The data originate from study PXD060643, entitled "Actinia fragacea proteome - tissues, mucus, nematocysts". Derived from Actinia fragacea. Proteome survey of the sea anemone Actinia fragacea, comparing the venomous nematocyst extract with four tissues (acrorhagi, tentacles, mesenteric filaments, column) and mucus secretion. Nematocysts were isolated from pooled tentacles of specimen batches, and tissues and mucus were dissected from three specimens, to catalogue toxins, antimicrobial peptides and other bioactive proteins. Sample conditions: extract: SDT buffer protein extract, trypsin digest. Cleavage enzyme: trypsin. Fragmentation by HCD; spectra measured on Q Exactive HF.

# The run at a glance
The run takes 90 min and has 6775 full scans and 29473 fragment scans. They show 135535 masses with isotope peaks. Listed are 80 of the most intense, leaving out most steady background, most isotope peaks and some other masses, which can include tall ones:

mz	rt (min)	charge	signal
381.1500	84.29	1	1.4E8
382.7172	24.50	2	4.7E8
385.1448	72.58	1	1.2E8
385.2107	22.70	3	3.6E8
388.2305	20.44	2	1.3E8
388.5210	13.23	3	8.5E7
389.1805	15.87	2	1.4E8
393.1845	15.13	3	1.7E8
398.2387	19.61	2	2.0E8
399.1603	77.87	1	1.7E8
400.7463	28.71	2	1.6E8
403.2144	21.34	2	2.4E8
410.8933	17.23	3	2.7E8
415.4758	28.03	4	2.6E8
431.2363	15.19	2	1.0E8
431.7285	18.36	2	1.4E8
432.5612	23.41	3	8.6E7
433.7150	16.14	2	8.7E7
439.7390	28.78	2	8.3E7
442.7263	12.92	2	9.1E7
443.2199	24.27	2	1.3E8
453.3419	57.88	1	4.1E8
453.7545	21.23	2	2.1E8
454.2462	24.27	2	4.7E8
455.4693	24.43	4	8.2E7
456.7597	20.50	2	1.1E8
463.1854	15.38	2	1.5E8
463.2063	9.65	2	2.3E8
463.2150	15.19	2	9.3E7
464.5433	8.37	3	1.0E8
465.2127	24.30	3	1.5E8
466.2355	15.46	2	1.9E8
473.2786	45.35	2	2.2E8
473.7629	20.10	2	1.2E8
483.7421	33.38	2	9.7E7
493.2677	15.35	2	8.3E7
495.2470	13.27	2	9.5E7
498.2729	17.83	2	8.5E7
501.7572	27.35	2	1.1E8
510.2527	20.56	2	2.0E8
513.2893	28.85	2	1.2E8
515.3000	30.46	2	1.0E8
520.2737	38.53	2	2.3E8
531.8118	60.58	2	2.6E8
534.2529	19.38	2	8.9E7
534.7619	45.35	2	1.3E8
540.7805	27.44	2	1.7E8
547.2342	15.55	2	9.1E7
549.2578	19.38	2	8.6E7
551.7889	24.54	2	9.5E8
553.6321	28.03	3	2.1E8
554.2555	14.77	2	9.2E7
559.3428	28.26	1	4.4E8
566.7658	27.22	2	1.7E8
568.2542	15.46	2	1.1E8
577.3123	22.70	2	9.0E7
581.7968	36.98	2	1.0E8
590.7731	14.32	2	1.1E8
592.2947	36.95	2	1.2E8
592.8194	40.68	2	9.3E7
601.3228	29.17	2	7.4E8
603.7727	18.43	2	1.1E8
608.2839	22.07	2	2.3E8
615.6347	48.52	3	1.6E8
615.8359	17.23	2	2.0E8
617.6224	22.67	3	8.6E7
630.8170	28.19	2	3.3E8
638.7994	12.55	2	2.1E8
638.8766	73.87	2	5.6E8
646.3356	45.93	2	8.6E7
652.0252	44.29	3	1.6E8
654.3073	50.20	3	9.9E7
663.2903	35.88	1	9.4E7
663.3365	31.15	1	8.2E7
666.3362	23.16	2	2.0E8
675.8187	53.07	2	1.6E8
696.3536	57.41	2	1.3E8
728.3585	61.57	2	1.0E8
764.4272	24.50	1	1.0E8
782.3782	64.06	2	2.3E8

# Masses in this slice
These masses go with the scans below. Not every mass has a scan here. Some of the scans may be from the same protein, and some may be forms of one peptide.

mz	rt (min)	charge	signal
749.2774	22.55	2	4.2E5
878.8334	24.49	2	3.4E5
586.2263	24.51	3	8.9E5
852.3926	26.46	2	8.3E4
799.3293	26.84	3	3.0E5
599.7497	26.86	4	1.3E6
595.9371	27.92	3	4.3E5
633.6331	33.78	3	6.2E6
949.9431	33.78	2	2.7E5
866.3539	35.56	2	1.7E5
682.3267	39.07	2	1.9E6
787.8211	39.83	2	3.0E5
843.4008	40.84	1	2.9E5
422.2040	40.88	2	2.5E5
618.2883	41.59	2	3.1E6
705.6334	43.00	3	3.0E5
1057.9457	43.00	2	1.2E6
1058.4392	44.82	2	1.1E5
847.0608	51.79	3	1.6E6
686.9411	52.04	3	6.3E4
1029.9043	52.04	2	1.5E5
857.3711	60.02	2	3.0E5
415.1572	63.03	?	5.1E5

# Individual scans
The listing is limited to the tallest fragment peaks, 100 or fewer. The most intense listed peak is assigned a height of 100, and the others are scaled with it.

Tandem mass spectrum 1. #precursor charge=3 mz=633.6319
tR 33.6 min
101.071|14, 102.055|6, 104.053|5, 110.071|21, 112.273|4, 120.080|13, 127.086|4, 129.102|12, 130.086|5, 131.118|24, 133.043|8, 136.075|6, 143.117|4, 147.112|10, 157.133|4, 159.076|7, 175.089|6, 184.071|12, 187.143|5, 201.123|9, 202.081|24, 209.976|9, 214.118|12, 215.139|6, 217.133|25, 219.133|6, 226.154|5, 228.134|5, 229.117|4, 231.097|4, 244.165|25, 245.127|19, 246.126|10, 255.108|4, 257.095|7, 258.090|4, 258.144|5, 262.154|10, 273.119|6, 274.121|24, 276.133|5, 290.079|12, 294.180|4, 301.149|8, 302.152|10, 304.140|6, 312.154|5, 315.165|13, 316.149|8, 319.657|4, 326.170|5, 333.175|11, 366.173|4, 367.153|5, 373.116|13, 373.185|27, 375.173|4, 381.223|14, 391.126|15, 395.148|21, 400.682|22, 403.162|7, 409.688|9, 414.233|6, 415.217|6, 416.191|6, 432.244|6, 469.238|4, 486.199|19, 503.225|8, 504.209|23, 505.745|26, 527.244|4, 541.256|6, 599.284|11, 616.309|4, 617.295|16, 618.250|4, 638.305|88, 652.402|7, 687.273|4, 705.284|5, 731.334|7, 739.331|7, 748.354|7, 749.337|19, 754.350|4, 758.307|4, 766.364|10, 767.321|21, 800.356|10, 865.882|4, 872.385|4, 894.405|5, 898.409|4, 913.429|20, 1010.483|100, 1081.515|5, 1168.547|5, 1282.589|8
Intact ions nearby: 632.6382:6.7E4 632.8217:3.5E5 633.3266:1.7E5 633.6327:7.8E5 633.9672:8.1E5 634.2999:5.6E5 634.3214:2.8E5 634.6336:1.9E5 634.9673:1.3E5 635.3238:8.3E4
Assignment: IC[Carbamidomethyl]ETINSAPFQPC[Carbamidomethyl]HPK (prob. 99%)
Peak assignments: 147.11 -> y1, 244.17 -> y2, 381.22 -> y3, 541.26 -> y4, 638.31 -> y5, 319.66 -> y5^2+, 766.36 -> y6, 913.43 -> y7, 1010.48 -> y8, 505.75 -> y8^2+, 1081.52 -> y9, 1168.55 -> y10, 1282.59 -> y11, 274.12 -> b2, 403.16 -> b3, 504.21 -> b4, 617.30 -> b5, 731.33 -> b6, 129.10 -> y1-18, 130.09 -> y1-17, 226.15 -> y2-18, 749.34 -> y6-17, 486.20 -> b4-18, 599.28 -> b5-18, 800.36 -> b7-18, 872.39 -> b8-17, 246.13 -> a2, 159.08 -> internal SA, 184.07 -> internal NS-18, 187.14 -> internal TI-28, 202.08 -> internal NS, 215.14 -> internal TI, 217.13 -> internal PF-28, 228.13 -> internal IN, 231.10 -> internal ET, 245.13 -> internal PF, 255.11 -> internal NSA-18, 258.09 -> internal PC[Carbamidomethyl], 273.12 -> internal NSA, 276.13 -> internal FQ, 290.08 -> internal C[Carbamidomethyl]E, 315.17 -> internal INS, 373.12 -> internal C[Carbamidomethyl]ET-18, 373.19 -> internal PFQ, 391.13 -> internal C[Carbamidomethyl]ET, 395.15 -> internal PC[Carbamidomethyl]H, 767.32 -> internal PFQPC[Carbamidomethyl]H, 101.07 -> immonium Q, 102.06 -> immonium E, 110.07 -> immonium H, 120.08 -> immonium F, 133.04 -> immonium C(cam)

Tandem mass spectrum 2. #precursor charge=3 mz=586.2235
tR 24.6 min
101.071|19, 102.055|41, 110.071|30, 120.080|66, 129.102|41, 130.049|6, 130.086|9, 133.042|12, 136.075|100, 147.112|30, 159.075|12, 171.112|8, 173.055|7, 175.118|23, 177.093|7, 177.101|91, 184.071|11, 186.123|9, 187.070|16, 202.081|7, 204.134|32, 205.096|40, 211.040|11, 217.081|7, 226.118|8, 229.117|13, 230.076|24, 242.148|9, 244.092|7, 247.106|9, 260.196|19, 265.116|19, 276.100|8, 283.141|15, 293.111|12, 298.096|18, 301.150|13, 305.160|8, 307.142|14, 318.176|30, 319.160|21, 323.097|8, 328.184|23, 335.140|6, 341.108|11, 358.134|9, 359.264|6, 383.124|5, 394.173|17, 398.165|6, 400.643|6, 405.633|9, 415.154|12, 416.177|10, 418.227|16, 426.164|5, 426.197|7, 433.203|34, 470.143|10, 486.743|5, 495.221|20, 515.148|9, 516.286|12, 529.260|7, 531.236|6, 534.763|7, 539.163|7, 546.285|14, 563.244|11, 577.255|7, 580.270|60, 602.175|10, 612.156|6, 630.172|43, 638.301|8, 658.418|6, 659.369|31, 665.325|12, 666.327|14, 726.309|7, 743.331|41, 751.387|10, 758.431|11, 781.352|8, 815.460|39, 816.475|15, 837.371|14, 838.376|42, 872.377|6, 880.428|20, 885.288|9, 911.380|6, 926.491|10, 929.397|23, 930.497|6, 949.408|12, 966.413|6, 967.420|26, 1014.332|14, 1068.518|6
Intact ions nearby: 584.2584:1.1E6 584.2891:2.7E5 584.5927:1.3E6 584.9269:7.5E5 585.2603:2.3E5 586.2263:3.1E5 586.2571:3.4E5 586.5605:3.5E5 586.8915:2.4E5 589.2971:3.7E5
Assignment: DGC[Carbamidomethyl]HC[Carbamidomethyl]PTGEYFDNGK (prob. 99%)
Peak assignments: 147.11 -> y1, 204.13 -> y2, 318.18 -> y3, 433.20 -> y4, 580.27 -> y5, 743.33 -> y6, 872.38 -> y7, 929.40 -> y8, 173.06 -> b2, 470.14 -> b4, 630.17 -> b5, 885.29 -> b8, 1014.33 -> b9, 129.10 -> y1-18, 130.09 -> y1-17, 186.12 -> y2-18, 301.15 -> y3-17, 416.18 -> y4-17, 563.24 -> y5-17, 726.31 -> y6-17, 911.38 -> y8-18, 405.63 -> b7-18^2+, 602.18 -> a5, 426.16 -> internal YFD, 515.15 -> internal GC[Carbamidomethyl]HC[Carbamidomethyl], 102.06 -> immonium E, 110.07 -> immonium H, 120.08 -> immonium F, 133.04 -> immonium C(cam), 136.08 -> immonium Y

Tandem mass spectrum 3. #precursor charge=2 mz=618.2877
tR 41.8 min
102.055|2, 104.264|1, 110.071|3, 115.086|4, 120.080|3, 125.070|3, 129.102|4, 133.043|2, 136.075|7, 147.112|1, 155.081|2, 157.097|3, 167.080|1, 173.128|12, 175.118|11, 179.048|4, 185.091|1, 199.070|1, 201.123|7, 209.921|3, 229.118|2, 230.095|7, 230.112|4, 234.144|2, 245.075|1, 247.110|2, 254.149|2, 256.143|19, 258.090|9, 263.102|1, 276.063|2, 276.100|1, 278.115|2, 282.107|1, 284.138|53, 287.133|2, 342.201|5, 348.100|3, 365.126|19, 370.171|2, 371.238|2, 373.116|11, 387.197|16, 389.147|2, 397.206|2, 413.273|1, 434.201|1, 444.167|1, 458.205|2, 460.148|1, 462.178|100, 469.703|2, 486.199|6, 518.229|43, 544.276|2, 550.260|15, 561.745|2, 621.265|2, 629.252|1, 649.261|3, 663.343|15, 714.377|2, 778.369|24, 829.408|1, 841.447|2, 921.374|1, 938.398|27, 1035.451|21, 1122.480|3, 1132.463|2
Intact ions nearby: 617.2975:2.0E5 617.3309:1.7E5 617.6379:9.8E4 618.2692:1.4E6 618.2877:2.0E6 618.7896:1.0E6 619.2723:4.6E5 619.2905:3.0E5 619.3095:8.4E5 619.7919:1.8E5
Assignment: ISPC[Carbamidomethyl]DLYPDR (prob. 99%)
Peak assignments: 175.12 -> y1, 387.20 -> y3, 550.26 -> y4, 663.34 -> y5, 778.37 -> y6, 938.40 -> y7, 469.70 -> y7^2+, 1035.45 -> y8, 518.23 -> y8^2+, 1122.48 -> y9, 561.75 -> y9^2+, 201.12 -> b2, 458.21 -> b4, 370.17 -> y3-17, 921.37 -> y7-17, 173.13 -> a2, 157.10 -> internal SP-28, 167.08 -> internal SP-18, 185.09 -> internal SP, 229.12 -> internal DL, 230.10 -> internal PC[Carbamidomethyl]-28, 258.09 -> internal PC[Carbamidomethyl], 276.06 -> internal C[Carbamidomethyl]D, 373.12 -> internal PC[Carbamidomethyl]D, 389.15 -> internal C[Carbamidomethyl]DL, 460.15 -> internal SPC[Carbamidomethyl]D, 486.20 -> internal PC[Carbamidomethyl]DL, 649.26 -> internal PC[Carbamidomethyl]DLY, 133.04 -> immonium C(cam), 136.08 -> immonium Y

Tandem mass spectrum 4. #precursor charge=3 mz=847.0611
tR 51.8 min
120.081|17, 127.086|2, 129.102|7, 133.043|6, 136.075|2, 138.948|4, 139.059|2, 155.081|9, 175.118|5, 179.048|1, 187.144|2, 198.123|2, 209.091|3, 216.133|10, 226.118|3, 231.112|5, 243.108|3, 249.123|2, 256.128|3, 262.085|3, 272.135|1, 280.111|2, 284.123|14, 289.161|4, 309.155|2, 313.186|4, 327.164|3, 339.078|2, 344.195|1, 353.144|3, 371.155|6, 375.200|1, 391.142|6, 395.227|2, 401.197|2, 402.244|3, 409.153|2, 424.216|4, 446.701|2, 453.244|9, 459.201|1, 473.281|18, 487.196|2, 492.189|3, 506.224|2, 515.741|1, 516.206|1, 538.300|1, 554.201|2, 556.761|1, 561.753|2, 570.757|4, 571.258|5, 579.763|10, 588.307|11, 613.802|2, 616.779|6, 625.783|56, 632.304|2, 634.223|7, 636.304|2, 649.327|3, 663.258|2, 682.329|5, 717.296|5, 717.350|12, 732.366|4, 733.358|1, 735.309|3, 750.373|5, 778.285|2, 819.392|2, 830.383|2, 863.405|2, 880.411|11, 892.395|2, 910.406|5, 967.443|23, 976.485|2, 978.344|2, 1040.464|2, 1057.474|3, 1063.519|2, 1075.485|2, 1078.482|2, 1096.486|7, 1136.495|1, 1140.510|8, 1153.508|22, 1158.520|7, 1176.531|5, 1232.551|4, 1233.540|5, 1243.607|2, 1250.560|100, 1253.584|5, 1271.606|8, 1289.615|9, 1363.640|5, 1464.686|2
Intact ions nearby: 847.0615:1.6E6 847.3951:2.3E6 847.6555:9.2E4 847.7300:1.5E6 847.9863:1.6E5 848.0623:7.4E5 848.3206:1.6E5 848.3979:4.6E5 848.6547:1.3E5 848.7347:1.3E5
Assignment: EPSKPQTC[Carbamidomethyl]FTLPGESYEDALNR (prob. 99%)
Peak assignments: 175.12 -> y1, 289.16 -> y2, 402.24 -> y3, 473.28 -> y4, 588.31 -> y5, 717.35 -> y6, 880.41 -> y7, 967.44 -> y8, 1096.49 -> y9, 1153.51 -> y10, 1250.56 -> y11, 625.78 -> y11^2+, 1363.64 -> y12, 682.33 -> y12^2+, 1464.69 -> y13, 1075.49 -> b9, 1176.53 -> b10, 1289.62 -> b11, 830.38 -> b15^2+, 272.14 -> y2-17, 1078.48 -> y9-18, 1232.55 -> y11-18, 1233.54 -> y11-17, 616.78 -> y11-18^2+, 1040.46 -> y18-18^2+, 209.09 -> b2-18, 424.22 -> b4-18, 649.33 -> b6-18, 750.37 -> b7-18, 910.41 -> b8-18, 1057.47 -> b9-18, 1158.52 -> b10-18, 579.76 -> b10-18^2+, 1271.61 -> b11-18, 636.30 -> b11-18^2+, 127.09 -> internal PG-28, 155.08 -> internal PG, 198.12 -> internal PQ-28, 216.13 -> internal SK, 226.12 -> internal PQ, 231.11 -> internal FT-18, 249.12 -> internal FT, 262.09 -> internal TC[Carbamidomethyl], 284.12 -> internal PGE, 309.16 -> internal PQT-18, 313.19 -> internal PSK, 327.16 -> internal PQT, 371.16 -> internal PGES, 391.14 -> internal TC[Carbamidomethyl]F-18, 409.15 -> internal TC[Carbamidomethyl]F, 487.20 -> internal PQTC[Carbamidomethyl], 538.30 -> internal PSKPQ, 663.26 -> internal PGESYE, 735.31 -> internal PQTC[Carbamidomethyl]FT, 120.08 -> immonium F, 133.04 -> immonium C(cam), 136.08 -> immonium Y

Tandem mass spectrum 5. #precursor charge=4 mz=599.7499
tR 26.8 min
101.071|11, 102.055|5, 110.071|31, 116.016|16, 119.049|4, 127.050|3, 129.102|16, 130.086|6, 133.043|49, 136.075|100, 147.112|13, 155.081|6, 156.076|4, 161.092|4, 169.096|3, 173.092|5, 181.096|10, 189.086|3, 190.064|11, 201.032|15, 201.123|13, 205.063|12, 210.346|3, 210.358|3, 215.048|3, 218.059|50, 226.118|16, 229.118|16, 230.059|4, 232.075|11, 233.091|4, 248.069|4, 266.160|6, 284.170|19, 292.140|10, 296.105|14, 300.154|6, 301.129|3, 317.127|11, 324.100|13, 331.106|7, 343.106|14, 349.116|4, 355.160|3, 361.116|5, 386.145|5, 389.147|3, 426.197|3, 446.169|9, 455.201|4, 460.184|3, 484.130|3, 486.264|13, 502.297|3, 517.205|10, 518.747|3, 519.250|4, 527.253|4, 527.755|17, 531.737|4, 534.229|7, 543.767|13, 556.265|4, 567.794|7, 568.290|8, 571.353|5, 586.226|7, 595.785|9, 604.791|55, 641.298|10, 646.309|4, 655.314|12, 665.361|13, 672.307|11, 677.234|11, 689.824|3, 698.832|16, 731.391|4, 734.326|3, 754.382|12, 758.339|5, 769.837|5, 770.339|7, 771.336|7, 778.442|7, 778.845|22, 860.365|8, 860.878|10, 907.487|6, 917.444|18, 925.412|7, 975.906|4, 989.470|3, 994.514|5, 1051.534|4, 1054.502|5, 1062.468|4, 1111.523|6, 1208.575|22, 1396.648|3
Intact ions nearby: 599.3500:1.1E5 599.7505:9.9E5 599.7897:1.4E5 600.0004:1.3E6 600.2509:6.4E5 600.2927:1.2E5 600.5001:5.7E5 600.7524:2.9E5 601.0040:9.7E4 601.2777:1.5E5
Assignment: GC[Carbamidomethyl]VEAC[Carbamidomethyl]YC[Carbamidomethyl]STPGHYLNNEHK (prob. 99%)
Peak assignments: 147.11 -> y1, 284.17 -> y2, 527.25 -> y4, 641.30 -> y5, 754.38 -> y6, 917.44 -> y7, 1054.50 -> y8, 527.76 -> y8^2+, 1111.52 -> y9, 556.27 -> y9^2+, 1208.58 -> y10, 604.79 -> y10^2+, 655.31 -> y11^2+, 1396.65 -> y12, 698.83 -> y12^2+, 778.85 -> y13^2+, 975.91 -> y16^2+, 218.06 -> b2, 317.13 -> b3, 446.17 -> b4, 517.21 -> b5, 677.23 -> b6, 129.10 -> y1-18, 130.09 -> y1-17, 266.16 -> y2-18, 518.75 -> y8-18^2+, 595.79 -> y10-18^2+, 646.31 -> y11-18^2+, 689.82 -> y12-18^2+, 769.84 -> y13-18^2+, 770.34 -> y13-17^2+, 190.06 -> a2, 155.08 -> internal PG, 161.09 -> internal ST-28, 189.09 -> internal ST, 201.12 -> internal VE-28, 229.12 -> internal VE, 230.06 -> internal C[Carbamidomethyl]S-18, 232.08 -> internal AC[Carbamidomethyl], 248.07 -> internal C[Carbamidomethyl]S, 292.14 -> internal PGH, 296.11 -> internal C[Carbamidomethyl]Y-28, 300.15 -> internal VEA, 301.13 -> internal HY, 324.10 -> internal C[Carbamidomethyl]Y, 331.11 -> internal C[Carbamidomethyl]ST-18, 343.11 -> internal EAC[Carbamidomethyl]-18, 349.12 -> internal C[Carbamidomethyl]ST, 361.12 -> internal EAC[Carbamidomethyl], 389.15 -> internal C[Carbamidomethyl]VE, 455.20 -> internal PGHY, 460.18 -> internal C[Carbamidomethyl]VEA, 484.13 -> internal C[Carbamidomethyl]YC[Carbamidomethyl], 102.06 -> immonium E, 110.07 -> immonium H, 133.04 -> immonium C(cam), 136.08 -> immonium Y, 519.25 -> y8-18^2+ iso1

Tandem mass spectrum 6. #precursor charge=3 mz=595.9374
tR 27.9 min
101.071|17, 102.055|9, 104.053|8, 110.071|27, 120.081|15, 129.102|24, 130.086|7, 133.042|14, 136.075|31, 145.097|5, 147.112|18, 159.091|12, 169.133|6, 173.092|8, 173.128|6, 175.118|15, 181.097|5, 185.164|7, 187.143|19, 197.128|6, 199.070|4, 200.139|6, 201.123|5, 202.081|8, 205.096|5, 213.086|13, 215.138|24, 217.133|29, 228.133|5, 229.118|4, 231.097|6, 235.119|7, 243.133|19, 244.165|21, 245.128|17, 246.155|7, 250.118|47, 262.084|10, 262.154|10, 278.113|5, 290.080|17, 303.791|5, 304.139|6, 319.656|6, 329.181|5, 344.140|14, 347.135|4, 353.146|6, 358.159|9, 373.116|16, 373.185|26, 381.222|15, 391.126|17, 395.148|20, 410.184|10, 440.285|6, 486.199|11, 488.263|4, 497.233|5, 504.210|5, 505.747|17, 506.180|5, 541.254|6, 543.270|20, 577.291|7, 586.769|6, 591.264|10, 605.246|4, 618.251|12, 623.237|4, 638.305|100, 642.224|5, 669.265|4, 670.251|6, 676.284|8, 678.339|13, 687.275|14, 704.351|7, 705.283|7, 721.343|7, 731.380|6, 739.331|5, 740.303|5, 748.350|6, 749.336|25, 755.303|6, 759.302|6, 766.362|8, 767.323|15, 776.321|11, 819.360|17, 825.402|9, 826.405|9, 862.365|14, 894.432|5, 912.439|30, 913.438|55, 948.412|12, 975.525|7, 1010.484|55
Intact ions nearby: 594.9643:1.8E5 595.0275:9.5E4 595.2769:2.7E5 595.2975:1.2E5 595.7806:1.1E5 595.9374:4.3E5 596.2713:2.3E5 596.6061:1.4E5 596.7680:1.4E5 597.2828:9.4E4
Compared with scan 1, the neutral mass is about 113.08 Da lighter. The peaks in common include scan 1's y3, y4, y5, y5^2+, y6, y7, y8 and y8^2+. Moved by the same mass: that scan's b3 to 290.08 (b2 here), b4 to 391.13 (b3 here), b5 to 504.21 (b4 here), b6 to 618.25 (b5 here).
Assignment: C[Carbamidomethyl]ETINSAPFQPC[Carbamidomethyl]HPK (prob. 99%)
Peak assignments: 147.11 -> y1, 244.17 -> y2, 381.22 -> y3, 541.25 -> y4, 638.31 -> y5, 319.66 -> y5^2+, 766.36 -> y6, 913.44 -> y7, 1010.48 -> y8, 505.75 -> y8^2+, 290.08 -> b2, 391.13 -> b3, 504.21 -> b4, 618.25 -> b5, 705.28 -> b6, 776.32 -> b7, 129.10 -> y1-18, 130.09 -> y1-17, 749.34 -> y6-17, 497.23 -> y8-17^2+, 373.12 -> b3-18, 486.20 -> b4-18, 687.28 -> b6-18, 759.30 -> b7-17, 133.04 -> a1, 262.08 -> a2, 187.14 -> internal TI-28, 197.13 -> internal TI-18, 200.14 -> internal IN-28, 202.08 -> internal NS, 213.09 -> internal ET-18, 215.14 -> internal TI, 217.13 -> internal PF-28, 228.13 -> internal IN, 231.10 -> internal ET, 235.12 -> internal HP, 245.13 -> internal PF, 329.18 -> internal TIN, 373.19 -> internal PFQ, 395.15 -> internal PC[Carbamidomethyl]H, 767.32 -> internal PFQPC[Carbamidomethyl]H, 101.07 -> immonium Q, 102.06 -> immonium E, 110.07 -> immonium H, 120.08 -> immonium F

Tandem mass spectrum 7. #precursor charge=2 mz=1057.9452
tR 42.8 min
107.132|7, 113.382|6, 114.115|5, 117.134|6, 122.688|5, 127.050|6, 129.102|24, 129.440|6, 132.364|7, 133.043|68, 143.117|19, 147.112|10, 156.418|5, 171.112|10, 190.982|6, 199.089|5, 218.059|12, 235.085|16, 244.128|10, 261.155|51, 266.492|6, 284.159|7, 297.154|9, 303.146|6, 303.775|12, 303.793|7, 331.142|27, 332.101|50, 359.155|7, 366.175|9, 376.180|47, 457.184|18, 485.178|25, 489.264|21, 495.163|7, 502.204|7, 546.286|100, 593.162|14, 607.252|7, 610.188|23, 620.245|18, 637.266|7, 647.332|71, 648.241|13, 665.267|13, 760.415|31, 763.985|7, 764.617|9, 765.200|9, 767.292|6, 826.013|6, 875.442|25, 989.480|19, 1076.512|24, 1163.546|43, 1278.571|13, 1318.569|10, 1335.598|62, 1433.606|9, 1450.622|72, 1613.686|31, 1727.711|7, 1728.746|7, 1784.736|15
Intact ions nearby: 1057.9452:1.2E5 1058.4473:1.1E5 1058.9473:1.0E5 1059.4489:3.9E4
Assignment: GLC[Carbamidomethyl]GNYDGDSSNDLTGLDNK (prob. 99%)
Peak assignments: 147.11 -> y1, 261.16 -> y2, 376.18 -> y3, 489.26 -> y4, 546.29 -> y5, 647.33 -> y6, 760.42 -> y7, 875.44 -> y8, 989.48 -> y9, 1076.51 -> y10, 1163.55 -> y11, 1278.57 -> y12, 1335.60 -> y13, 1450.62 -> y14, 1613.69 -> y15, 1727.71 -> y16, 1784.74 -> y17, 171.11 -> b2, 331.14 -> b3, 502.20 -> b5, 665.27 -> b6, 129.10 -> y1-18, 244.13 -> y2-17, 359.16 -> y3-17, 1318.57 -> y13-17, 1433.61 -> y14-17, 485.18 -> b5-17, 648.24 -> b6-17, 143.12 -> a2, 303.15 -> a3, 218.06 -> internal C[Carbamidomethyl]G, 332.10 -> internal C[Carbamidomethyl]GN, 495.16 -> internal C[Carbamidomethyl]GNY, 133.04 -> immonium C(cam)

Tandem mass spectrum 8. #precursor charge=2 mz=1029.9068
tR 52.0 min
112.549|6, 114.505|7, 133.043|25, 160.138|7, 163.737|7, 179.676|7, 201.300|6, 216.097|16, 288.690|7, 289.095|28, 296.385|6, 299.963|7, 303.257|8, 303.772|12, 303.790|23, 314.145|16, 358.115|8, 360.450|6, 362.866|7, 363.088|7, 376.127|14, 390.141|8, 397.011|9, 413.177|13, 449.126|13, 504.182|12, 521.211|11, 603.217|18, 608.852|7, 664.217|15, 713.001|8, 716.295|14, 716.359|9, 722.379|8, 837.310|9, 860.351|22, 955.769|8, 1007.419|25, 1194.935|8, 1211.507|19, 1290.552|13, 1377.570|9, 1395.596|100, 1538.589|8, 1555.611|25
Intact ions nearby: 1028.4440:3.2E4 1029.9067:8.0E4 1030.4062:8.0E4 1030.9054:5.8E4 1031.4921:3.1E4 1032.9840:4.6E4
Assignment: NTC[Carbamidomethyl]QC[Carbamidomethyl]PSGFFGSLC[Carbamidomethyl]EHAS (prob. 99%)
Peak assignments: 314.15 -> y3, 603.22 -> y5, 716.30 -> y6, 860.35 -> y8, 1007.42 -> y9, 1211.51 -> y11, 1395.60 -> y13, 1555.61 -> y14, 216.10 -> b2, 376.13 -> b3, 504.18 -> b4, 664.22 -> b5, 1377.57 -> y13-18, 358.12 -> b3-18, 289.10 -> internal C[Carbamidomethyl]Q, 390.14 -> internal TC[Carbamidomethyl]Q, 449.13 -> internal C[Carbamidomethyl]QC[Carbamidomethyl], 133.04 -> immonium C(cam)

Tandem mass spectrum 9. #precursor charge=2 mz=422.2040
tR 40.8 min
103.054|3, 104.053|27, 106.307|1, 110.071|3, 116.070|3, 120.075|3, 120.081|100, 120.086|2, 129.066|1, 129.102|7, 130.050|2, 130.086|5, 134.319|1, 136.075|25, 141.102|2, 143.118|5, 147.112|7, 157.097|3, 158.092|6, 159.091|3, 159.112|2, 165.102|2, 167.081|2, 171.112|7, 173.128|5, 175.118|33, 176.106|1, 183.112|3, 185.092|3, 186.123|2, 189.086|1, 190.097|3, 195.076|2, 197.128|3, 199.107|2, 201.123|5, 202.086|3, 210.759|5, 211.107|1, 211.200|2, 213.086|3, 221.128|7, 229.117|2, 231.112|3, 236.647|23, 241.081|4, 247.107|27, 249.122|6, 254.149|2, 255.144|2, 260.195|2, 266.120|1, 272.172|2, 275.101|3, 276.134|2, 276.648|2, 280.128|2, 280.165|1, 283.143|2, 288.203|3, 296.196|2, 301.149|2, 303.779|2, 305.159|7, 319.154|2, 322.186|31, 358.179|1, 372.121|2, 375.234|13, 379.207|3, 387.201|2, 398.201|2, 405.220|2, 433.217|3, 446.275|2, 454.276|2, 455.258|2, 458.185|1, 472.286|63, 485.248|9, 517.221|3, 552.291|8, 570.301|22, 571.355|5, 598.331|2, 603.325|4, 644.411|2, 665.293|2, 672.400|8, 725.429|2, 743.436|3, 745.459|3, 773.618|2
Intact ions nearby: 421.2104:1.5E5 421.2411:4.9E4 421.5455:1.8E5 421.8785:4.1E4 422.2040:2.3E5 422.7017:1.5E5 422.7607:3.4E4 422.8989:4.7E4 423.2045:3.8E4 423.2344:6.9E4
Assignment: [Gln->pyro-Glu]-QEMPSIR (prob. 98%)
Peak assignments: 175.12 -> y1, 288.20 -> y2, 375.23 -> y3, 472.29 -> y4, 236.65 -> y4^2+, 603.33 -> y5, 241.08 -> b2, 372.12 -> b3, 158.09 -> y1-17, 454.28 -> y4-18, 455.26 -> y4-17, 213.09 -> a2, 104.05 -> immonium M

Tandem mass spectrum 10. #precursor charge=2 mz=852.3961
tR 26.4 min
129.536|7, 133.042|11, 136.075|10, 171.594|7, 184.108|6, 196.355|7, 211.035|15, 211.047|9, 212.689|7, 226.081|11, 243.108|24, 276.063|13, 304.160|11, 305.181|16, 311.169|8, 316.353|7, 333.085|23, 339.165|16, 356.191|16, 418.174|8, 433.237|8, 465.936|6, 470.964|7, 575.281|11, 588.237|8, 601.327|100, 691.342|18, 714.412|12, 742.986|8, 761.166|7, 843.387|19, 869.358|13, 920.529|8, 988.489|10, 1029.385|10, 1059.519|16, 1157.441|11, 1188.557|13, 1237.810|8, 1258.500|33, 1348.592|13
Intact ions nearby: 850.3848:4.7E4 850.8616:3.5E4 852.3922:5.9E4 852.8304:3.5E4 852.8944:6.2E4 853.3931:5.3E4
Assignment: QNIC[Carbamidomethyl]EANC[Carbamidomethyl]IPAQTGK (prob. 99%)
Peak assignments: 305.18 -> y3, 433.24 -> y4, 601.33 -> y6, 714.41 -> y7, 988.49 -> y9, 1059.52 -> y10, 1188.56 -> y11, 1348.59 -> y12, 243.11 -> b2, 356.19 -> b3, 226.08 -> b2-17, 339.17 -> b3-17, 843.39 -> p-18^2+, 133.04 -> immonium C(cam)

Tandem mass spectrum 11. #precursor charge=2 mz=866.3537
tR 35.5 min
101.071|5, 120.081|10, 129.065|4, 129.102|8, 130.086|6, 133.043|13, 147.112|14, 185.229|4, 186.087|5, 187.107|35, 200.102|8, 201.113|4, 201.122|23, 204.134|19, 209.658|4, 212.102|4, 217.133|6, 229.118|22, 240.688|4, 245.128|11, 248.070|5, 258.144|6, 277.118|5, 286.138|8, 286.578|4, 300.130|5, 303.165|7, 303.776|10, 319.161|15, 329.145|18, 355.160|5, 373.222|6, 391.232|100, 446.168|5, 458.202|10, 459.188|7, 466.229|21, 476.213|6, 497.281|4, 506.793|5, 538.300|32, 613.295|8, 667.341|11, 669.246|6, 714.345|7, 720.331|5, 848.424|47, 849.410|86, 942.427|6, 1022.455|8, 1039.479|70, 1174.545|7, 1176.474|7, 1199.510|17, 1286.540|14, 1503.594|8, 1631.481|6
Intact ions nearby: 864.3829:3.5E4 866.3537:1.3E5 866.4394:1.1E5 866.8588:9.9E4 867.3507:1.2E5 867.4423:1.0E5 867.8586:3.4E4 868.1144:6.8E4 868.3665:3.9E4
Assignment: VEGC[Carbamidomethyl]SC[Carbamidomethyl]PNNTFFDGK (prob. 99%)
Peak assignments: 147.11 -> y1, 204.13 -> y2, 319.16 -> y3, 466.23 -> y4, 613.30 -> y5, 714.35 -> y6, 942.43 -> y8, 1039.48 -> y9, 1199.51 -> y10, 1286.54 -> y11, 1503.59 -> y13, 229.12 -> b2, 286.14 -> b3, 446.17 -> b4, 129.10 -> y1-18, 130.09 -> y1-17, 187.11 -> y2-17, 1022.46 -> y9-17, 201.12 -> a2, 258.14 -> a3, 120.08 -> immonium F, 133.04 -> immonium C(cam)

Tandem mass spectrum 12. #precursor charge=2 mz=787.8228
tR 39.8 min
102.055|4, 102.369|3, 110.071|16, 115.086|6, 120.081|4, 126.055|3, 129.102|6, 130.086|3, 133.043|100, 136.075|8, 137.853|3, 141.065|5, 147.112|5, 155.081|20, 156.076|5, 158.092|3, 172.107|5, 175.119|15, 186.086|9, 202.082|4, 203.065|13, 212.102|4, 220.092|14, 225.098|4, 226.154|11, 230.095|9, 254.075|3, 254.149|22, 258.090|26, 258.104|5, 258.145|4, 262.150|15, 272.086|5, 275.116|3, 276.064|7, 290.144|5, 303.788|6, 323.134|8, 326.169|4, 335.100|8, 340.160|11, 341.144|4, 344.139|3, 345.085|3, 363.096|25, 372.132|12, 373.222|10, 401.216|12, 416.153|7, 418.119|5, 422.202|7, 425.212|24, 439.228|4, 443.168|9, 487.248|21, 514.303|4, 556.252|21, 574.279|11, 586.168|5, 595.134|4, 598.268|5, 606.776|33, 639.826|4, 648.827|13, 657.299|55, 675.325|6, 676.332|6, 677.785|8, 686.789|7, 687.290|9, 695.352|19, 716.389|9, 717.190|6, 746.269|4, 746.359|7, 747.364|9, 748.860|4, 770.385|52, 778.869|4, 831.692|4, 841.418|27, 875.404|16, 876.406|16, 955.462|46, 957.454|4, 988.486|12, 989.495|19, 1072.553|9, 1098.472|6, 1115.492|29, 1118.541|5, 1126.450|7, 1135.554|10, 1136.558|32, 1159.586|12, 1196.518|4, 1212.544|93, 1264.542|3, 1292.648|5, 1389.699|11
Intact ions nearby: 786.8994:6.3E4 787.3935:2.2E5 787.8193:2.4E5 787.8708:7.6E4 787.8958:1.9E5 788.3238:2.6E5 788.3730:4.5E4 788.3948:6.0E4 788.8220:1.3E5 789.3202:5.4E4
Assignment: no reliable match

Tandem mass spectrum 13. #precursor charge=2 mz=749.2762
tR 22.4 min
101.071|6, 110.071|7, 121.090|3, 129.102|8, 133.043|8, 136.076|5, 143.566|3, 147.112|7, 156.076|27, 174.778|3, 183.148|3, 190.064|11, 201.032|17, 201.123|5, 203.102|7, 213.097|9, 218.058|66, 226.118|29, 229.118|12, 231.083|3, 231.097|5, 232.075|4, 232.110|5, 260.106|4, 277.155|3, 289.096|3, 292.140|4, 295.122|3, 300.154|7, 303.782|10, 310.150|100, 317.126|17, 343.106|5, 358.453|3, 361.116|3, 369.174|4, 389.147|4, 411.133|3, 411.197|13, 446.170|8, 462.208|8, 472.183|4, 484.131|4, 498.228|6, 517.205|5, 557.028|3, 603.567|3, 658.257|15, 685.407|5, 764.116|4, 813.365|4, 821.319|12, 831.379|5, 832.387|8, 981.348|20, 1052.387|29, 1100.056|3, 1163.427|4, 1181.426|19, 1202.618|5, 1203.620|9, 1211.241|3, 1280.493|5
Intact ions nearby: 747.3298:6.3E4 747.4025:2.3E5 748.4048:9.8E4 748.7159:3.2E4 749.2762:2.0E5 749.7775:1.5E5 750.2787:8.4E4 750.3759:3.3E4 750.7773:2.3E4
Compared with scan 5, this peptide measures about 898.43 Da lighter. Recurring here: that scan's b2, b3, b4 and b5. Moved by the same mass: that scan's y9 to 213.10 (y2 here), y10 to 310.15 (y3 here), y12 to 498.23 (y5 here).
Assignment: GC[Carbamidomethyl]VEAC[Carbamidomethyl]YC[Carbamidomethyl]STPGH (prob. 99%)
Peak assignments: 156.08 -> y1, 213.10 -> y2, 310.15 -> y3, 411.20 -> y4, 498.23 -> y5, 658.26 -> y6, 821.32 -> y7, 981.35 -> y8, 1052.39 -> y9, 1181.43 -> y10, 1280.49 -> y11, 218.06 -> b2, 317.13 -> b3, 446.17 -> b4, 517.21 -> b5, 292.14 -> y3-18, 1163.43 -> y10-18, 190.06 -> a2, 201.12 -> internal VE-28, 229.12 -> internal VE, 232.08 -> internal AC[Carbamidomethyl], 232.11 -> internal C[Carbamidomethyl]V-28, 260.11 -> internal C[Carbamidomethyl]V, 300.15 -> internal VEA, 343.11 -> internal EAC[Carbamidomethyl]-18, 361.12 -> internal EAC[Carbamidomethyl], 389.15 -> internal C[Carbamidomethyl]VE, 411.13 -> internal YC[Carbamidomethyl]S, 484.13 -> internal C[Carbamidomethyl]YC[Carbamidomethyl], 110.07 -> immonium H, 133.04 -> immonium C(cam), 136.08 -> immonium Y

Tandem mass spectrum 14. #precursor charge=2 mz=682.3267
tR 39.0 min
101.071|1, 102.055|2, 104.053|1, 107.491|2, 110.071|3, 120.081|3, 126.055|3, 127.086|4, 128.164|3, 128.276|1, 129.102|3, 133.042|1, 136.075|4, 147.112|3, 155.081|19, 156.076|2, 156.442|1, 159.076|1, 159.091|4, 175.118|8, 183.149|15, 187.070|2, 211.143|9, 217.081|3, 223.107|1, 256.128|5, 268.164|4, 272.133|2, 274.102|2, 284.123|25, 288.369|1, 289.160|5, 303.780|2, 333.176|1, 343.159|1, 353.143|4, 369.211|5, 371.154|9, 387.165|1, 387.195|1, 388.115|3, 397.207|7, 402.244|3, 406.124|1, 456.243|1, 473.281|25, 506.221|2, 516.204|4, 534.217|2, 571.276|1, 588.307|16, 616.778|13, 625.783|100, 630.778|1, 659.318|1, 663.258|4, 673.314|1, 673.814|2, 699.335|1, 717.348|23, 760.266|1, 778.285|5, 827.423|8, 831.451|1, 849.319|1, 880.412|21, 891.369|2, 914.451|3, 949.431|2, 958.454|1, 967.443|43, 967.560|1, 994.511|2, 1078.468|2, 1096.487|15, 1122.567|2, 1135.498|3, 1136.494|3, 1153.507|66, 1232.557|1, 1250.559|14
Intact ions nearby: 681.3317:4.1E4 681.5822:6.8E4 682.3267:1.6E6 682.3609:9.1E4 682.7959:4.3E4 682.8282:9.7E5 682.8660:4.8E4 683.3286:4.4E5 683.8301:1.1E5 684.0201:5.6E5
Relative to scan 4, this peptide measures about 1175.52 Da lighter. Shared peaks include scan 4's y5, y6, y7, y8, y9, y10, y11 and y11^2+.
Assignment: LPGESYEDALNR (prob. 99%)
Peak assignments: 175.12 -> y1, 289.16 -> y2, 402.24 -> y3, 473.28 -> y4, 588.31 -> y5, 717.35 -> y6, 880.41 -> y7, 967.44 -> y8, 1096.49 -> y9, 1153.51 -> y10, 1250.56 -> y11, 625.78 -> y11^2+, 211.14 -> b2, 268.16 -> b3, 397.21 -> b4, 891.37 -> b8, 272.13 -> y2-17, 571.28 -> y5-17, 699.34 -> y6-18, 949.43 -> y8-18, 1078.47 -> y9-18, 1135.50 -> y10-18, 1232.56 -> y11-18, 616.78 -> y11-18^2+, 183.15 -> a2, 369.21 -> a4, 673.31 -> p-18^2+, 673.81 -> p-17^2+, 127.09 -> internal PG-28, 155.08 -> internal PG, 159.08 -> internal GE-28, 187.07 -> internal GE, 217.08 -> internal ES, 274.10 -> internal GES, 284.12 -> internal PGE, 371.15 -> internal PGES, 534.22 -> internal PGESY, 663.26 -> internal PGESYE, 102.06 -> immonium E, 136.08 -> immonium Y, 1136.49 -> y10-18 iso1

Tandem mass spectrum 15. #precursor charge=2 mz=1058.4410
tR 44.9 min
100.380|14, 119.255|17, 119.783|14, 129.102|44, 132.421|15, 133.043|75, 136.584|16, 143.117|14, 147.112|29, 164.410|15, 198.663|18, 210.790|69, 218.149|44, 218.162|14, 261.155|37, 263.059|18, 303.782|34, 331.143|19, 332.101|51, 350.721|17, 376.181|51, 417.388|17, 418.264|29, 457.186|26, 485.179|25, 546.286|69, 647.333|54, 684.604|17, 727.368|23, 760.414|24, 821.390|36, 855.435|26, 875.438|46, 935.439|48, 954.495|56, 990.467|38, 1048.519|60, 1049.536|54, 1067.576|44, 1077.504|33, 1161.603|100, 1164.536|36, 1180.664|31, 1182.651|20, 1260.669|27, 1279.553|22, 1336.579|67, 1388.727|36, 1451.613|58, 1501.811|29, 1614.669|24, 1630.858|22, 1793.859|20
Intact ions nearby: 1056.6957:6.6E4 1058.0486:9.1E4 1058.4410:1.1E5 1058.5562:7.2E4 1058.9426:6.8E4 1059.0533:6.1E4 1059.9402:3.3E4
Compared with scan 7, this peptide measures about 0.99 Da heavier. The peaks in common include that scan's b3, y1, y2, y3, y5, y6, y7 and y8. Moved by the same mass: scan 7's y9 to 990.47, y10 to 1077.50, y11 to 1164.54, y12 to 1279.55, y13 to 1336.58.
Assignment: GLC[Carbamidomethyl]GNYDGDSSN[Deamidated]DLTGLDNK (prob. 99%)
Peak assignments: 147.11 -> y1, 261.16 -> y2, 376.18 -> y3, 546.29 -> y5, 647.33 -> y6, 760.41 -> y7, 875.44 -> y8, 990.47 -> y9, 1077.50 -> y10, 1164.54 -> y11, 1279.55 -> y12, 1336.58 -> y13, 1451.61 -> y14, 1614.67 -> y15, 331.14 -> b3, 129.10 -> y1-18, 485.18 -> b5-17, 143.12 -> a2, 332.10 -> internal C[Carbamidomethyl]GN, 133.04 -> immonium C(cam)

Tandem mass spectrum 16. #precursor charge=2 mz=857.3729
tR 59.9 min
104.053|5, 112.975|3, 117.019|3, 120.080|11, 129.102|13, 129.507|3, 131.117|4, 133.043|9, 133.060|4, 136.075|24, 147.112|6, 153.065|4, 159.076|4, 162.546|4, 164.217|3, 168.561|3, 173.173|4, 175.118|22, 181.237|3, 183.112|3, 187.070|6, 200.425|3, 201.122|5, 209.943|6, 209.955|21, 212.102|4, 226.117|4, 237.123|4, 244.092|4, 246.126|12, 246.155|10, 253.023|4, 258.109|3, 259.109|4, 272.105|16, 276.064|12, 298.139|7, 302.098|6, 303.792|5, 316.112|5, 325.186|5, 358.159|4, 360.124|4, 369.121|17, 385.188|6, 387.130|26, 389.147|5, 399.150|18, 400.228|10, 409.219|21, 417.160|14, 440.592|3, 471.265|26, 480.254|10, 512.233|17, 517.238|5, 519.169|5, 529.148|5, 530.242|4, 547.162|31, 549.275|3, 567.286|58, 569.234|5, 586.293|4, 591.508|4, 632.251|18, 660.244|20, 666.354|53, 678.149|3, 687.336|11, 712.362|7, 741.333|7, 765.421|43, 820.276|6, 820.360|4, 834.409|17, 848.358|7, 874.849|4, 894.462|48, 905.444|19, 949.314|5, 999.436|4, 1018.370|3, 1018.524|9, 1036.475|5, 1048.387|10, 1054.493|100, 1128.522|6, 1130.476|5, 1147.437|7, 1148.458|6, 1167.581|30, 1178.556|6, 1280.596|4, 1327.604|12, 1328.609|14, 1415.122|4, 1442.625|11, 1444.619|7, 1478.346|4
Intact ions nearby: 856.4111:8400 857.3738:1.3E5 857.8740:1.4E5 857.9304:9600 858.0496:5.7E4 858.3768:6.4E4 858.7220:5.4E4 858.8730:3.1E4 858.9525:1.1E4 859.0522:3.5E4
Assignment: C[Pyro-carbamidomethyl]KDC[Carbamidomethyl]LC[Carbamidomethyl]EVVSAYAR (prob. 75%)
Peak assignments: 175.12 -> y1, 246.16 -> y2, 409.22 -> y3, 480.25 -> y4, 567.29 -> y5, 666.35 -> y6, 765.42 -> y7, 894.46 -> y8, 1054.49 -> y9, 1167.58 -> y10, 1327.60 -> y11, 1442.63 -> y12, 272.11 -> b2, 387.13 -> b3, 547.16 -> b4, 660.24 -> b5, 820.28 -> b6, 949.31 -> b7, 1048.39 -> b8, 549.28 -> y5-18, 1036.48 -> y9-18, 369.12 -> b3-18, 529.15 -> b4-18, 519.17 -> a4, 632.25 -> a5, 848.36 -> p-18^2+, 159.08 -> internal SA, 276.06 -> internal DC[Carbamidomethyl], 389.15 -> internal DC[Carbamidomethyl]L, 517.24 -> internal KDC[Carbamidomethyl]L, 133.04 -> immonium C(cam), 136.08 -> immonium Y, 1328.61 -> y11 iso1

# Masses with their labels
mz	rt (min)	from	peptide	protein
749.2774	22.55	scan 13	GC[Carbamidomethyl]VEAC[Carbamidomethyl]YC[Carbamidomethyl]STPGH	Mucin-5AC-like (A0A6P8HLS4)
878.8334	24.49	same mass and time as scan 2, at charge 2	DGC[Carbamidomethyl]HC[Carbamidomethyl]PTGEYFDNGK	Mucin-5AC-like (A0A6P8HLS4)
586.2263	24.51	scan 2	DGC[Carbamidomethyl]HC[Carbamidomethyl]PTGEYFDNGK	Mucin-5AC-like (A0A6P8HLS4)
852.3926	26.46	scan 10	QNIC[Carbamidomethyl]EANC[Carbamidomethyl]IPAQTGK	Mucin-5AC-like (A0A6P8HLS4)
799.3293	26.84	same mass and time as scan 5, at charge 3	GC[Carbamidomethyl]VEAC[Carbamidomethyl]YC[Carbamidomethyl]STPGHYLNNEHK	Mucin-5AC-like (A0A6P8HLS4)
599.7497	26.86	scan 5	GC[Carbamidomethyl]VEAC[Carbamidomethyl]YC[Carbamidomethyl]STPGHYLNNEHK	Mucin-5AC-like (A0A6P8HLS4)
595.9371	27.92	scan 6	C[Carbamidomethyl]ETINSAPFQPC[Carbamidomethyl]HPK	Mucin-5AC-like (A0A6P8HLS4)
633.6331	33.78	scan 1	IC[Carbamidomethyl]ETINSAPFQPC[Carbamidomethyl]HPK	Mucin-5AC-like (A0A6P8HLS4)
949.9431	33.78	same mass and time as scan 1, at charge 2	IC[Carbamidomethyl]ETINSAPFQPC[Carbamidomethyl]HPK	Mucin-5AC-like (A0A6P8HLS4)
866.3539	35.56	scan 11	VEGC[Carbamidomethyl]SC[Carbamidomethyl]PNNTFFDGK	Mucin-5AC-like (A0A6P8HLS4)
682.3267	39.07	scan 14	LPGESYEDALNR	Mucin-5AC-like (A0A6P8HLS4)
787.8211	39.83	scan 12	unknown	-
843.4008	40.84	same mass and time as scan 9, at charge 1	[Gln->pyro-Glu]-QEMPSIR	Mucin-5AC-like (A0A6P8HLS4)
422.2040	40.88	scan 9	[Gln->pyro-Glu]-QEMPSIR	Mucin-5AC-like (A0A6P8HLS4)
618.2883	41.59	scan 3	ISPC[Carbamidomethyl]DLYPDR	Mucin-5AC-like (A0A6P8HLS4)
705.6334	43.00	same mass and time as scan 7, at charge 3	GLC[Carbamidomethyl]GNYDGDSSNDLTGLDNK	Mucin-5AC-like (A0A6P8HLS4)
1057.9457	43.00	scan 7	GLC[Carbamidomethyl]GNYDGDSSNDLTGLDNK	Mucin-5AC-like (A0A6P8HLS4)
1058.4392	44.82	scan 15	GLC[Carbamidomethyl]GNYDGDSSN[Deamidated]DLTGLDNK	Mucin-5AC-like (A0A6P8HLS4)
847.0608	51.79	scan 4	EPSKPQTC[Carbamidomethyl]FTLPGESYEDALNR	Mucin-5AC-like (A0A6P8HLS4)
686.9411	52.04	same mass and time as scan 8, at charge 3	NTC[Carbamidomethyl]QC[Carbamidomethyl]PSGFFGSLC[Carbamidomethyl]EHAS	Mucin-5AC-like (A0A6P8HLS4)
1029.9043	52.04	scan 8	NTC[Carbamidomethyl]QC[Carbamidomethyl]PSGFFGSLC[Carbamidomethyl]EHAS	Mucin-5AC-like (A0A6P8HLS4)
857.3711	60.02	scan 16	C[Pyro-carbamidomethyl]KDC[Carbamidomethyl]LC[Carbamidomethyl]EVVSAYAR (uncertain)	Mucin-5AC-like (A0A6P8HLS4), if the peptide is right
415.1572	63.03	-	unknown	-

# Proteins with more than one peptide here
- Scans 1, 2, 3, 4, 5, 6, 7, 8, 9, 10, 11, 13, 14 and 15: 13 peptides of Mucin-5AC-like (LOC116293413, A0A6P8HLS4, Actinia tenebrosa). These scans cover residues 302-319, 449-463, 634-640, 685-704, 727-748, 752-767, 857-871, 1236-1255, 1586-1595 and 1714-1728 of its 1848 residues. Scan 16 may belong here too.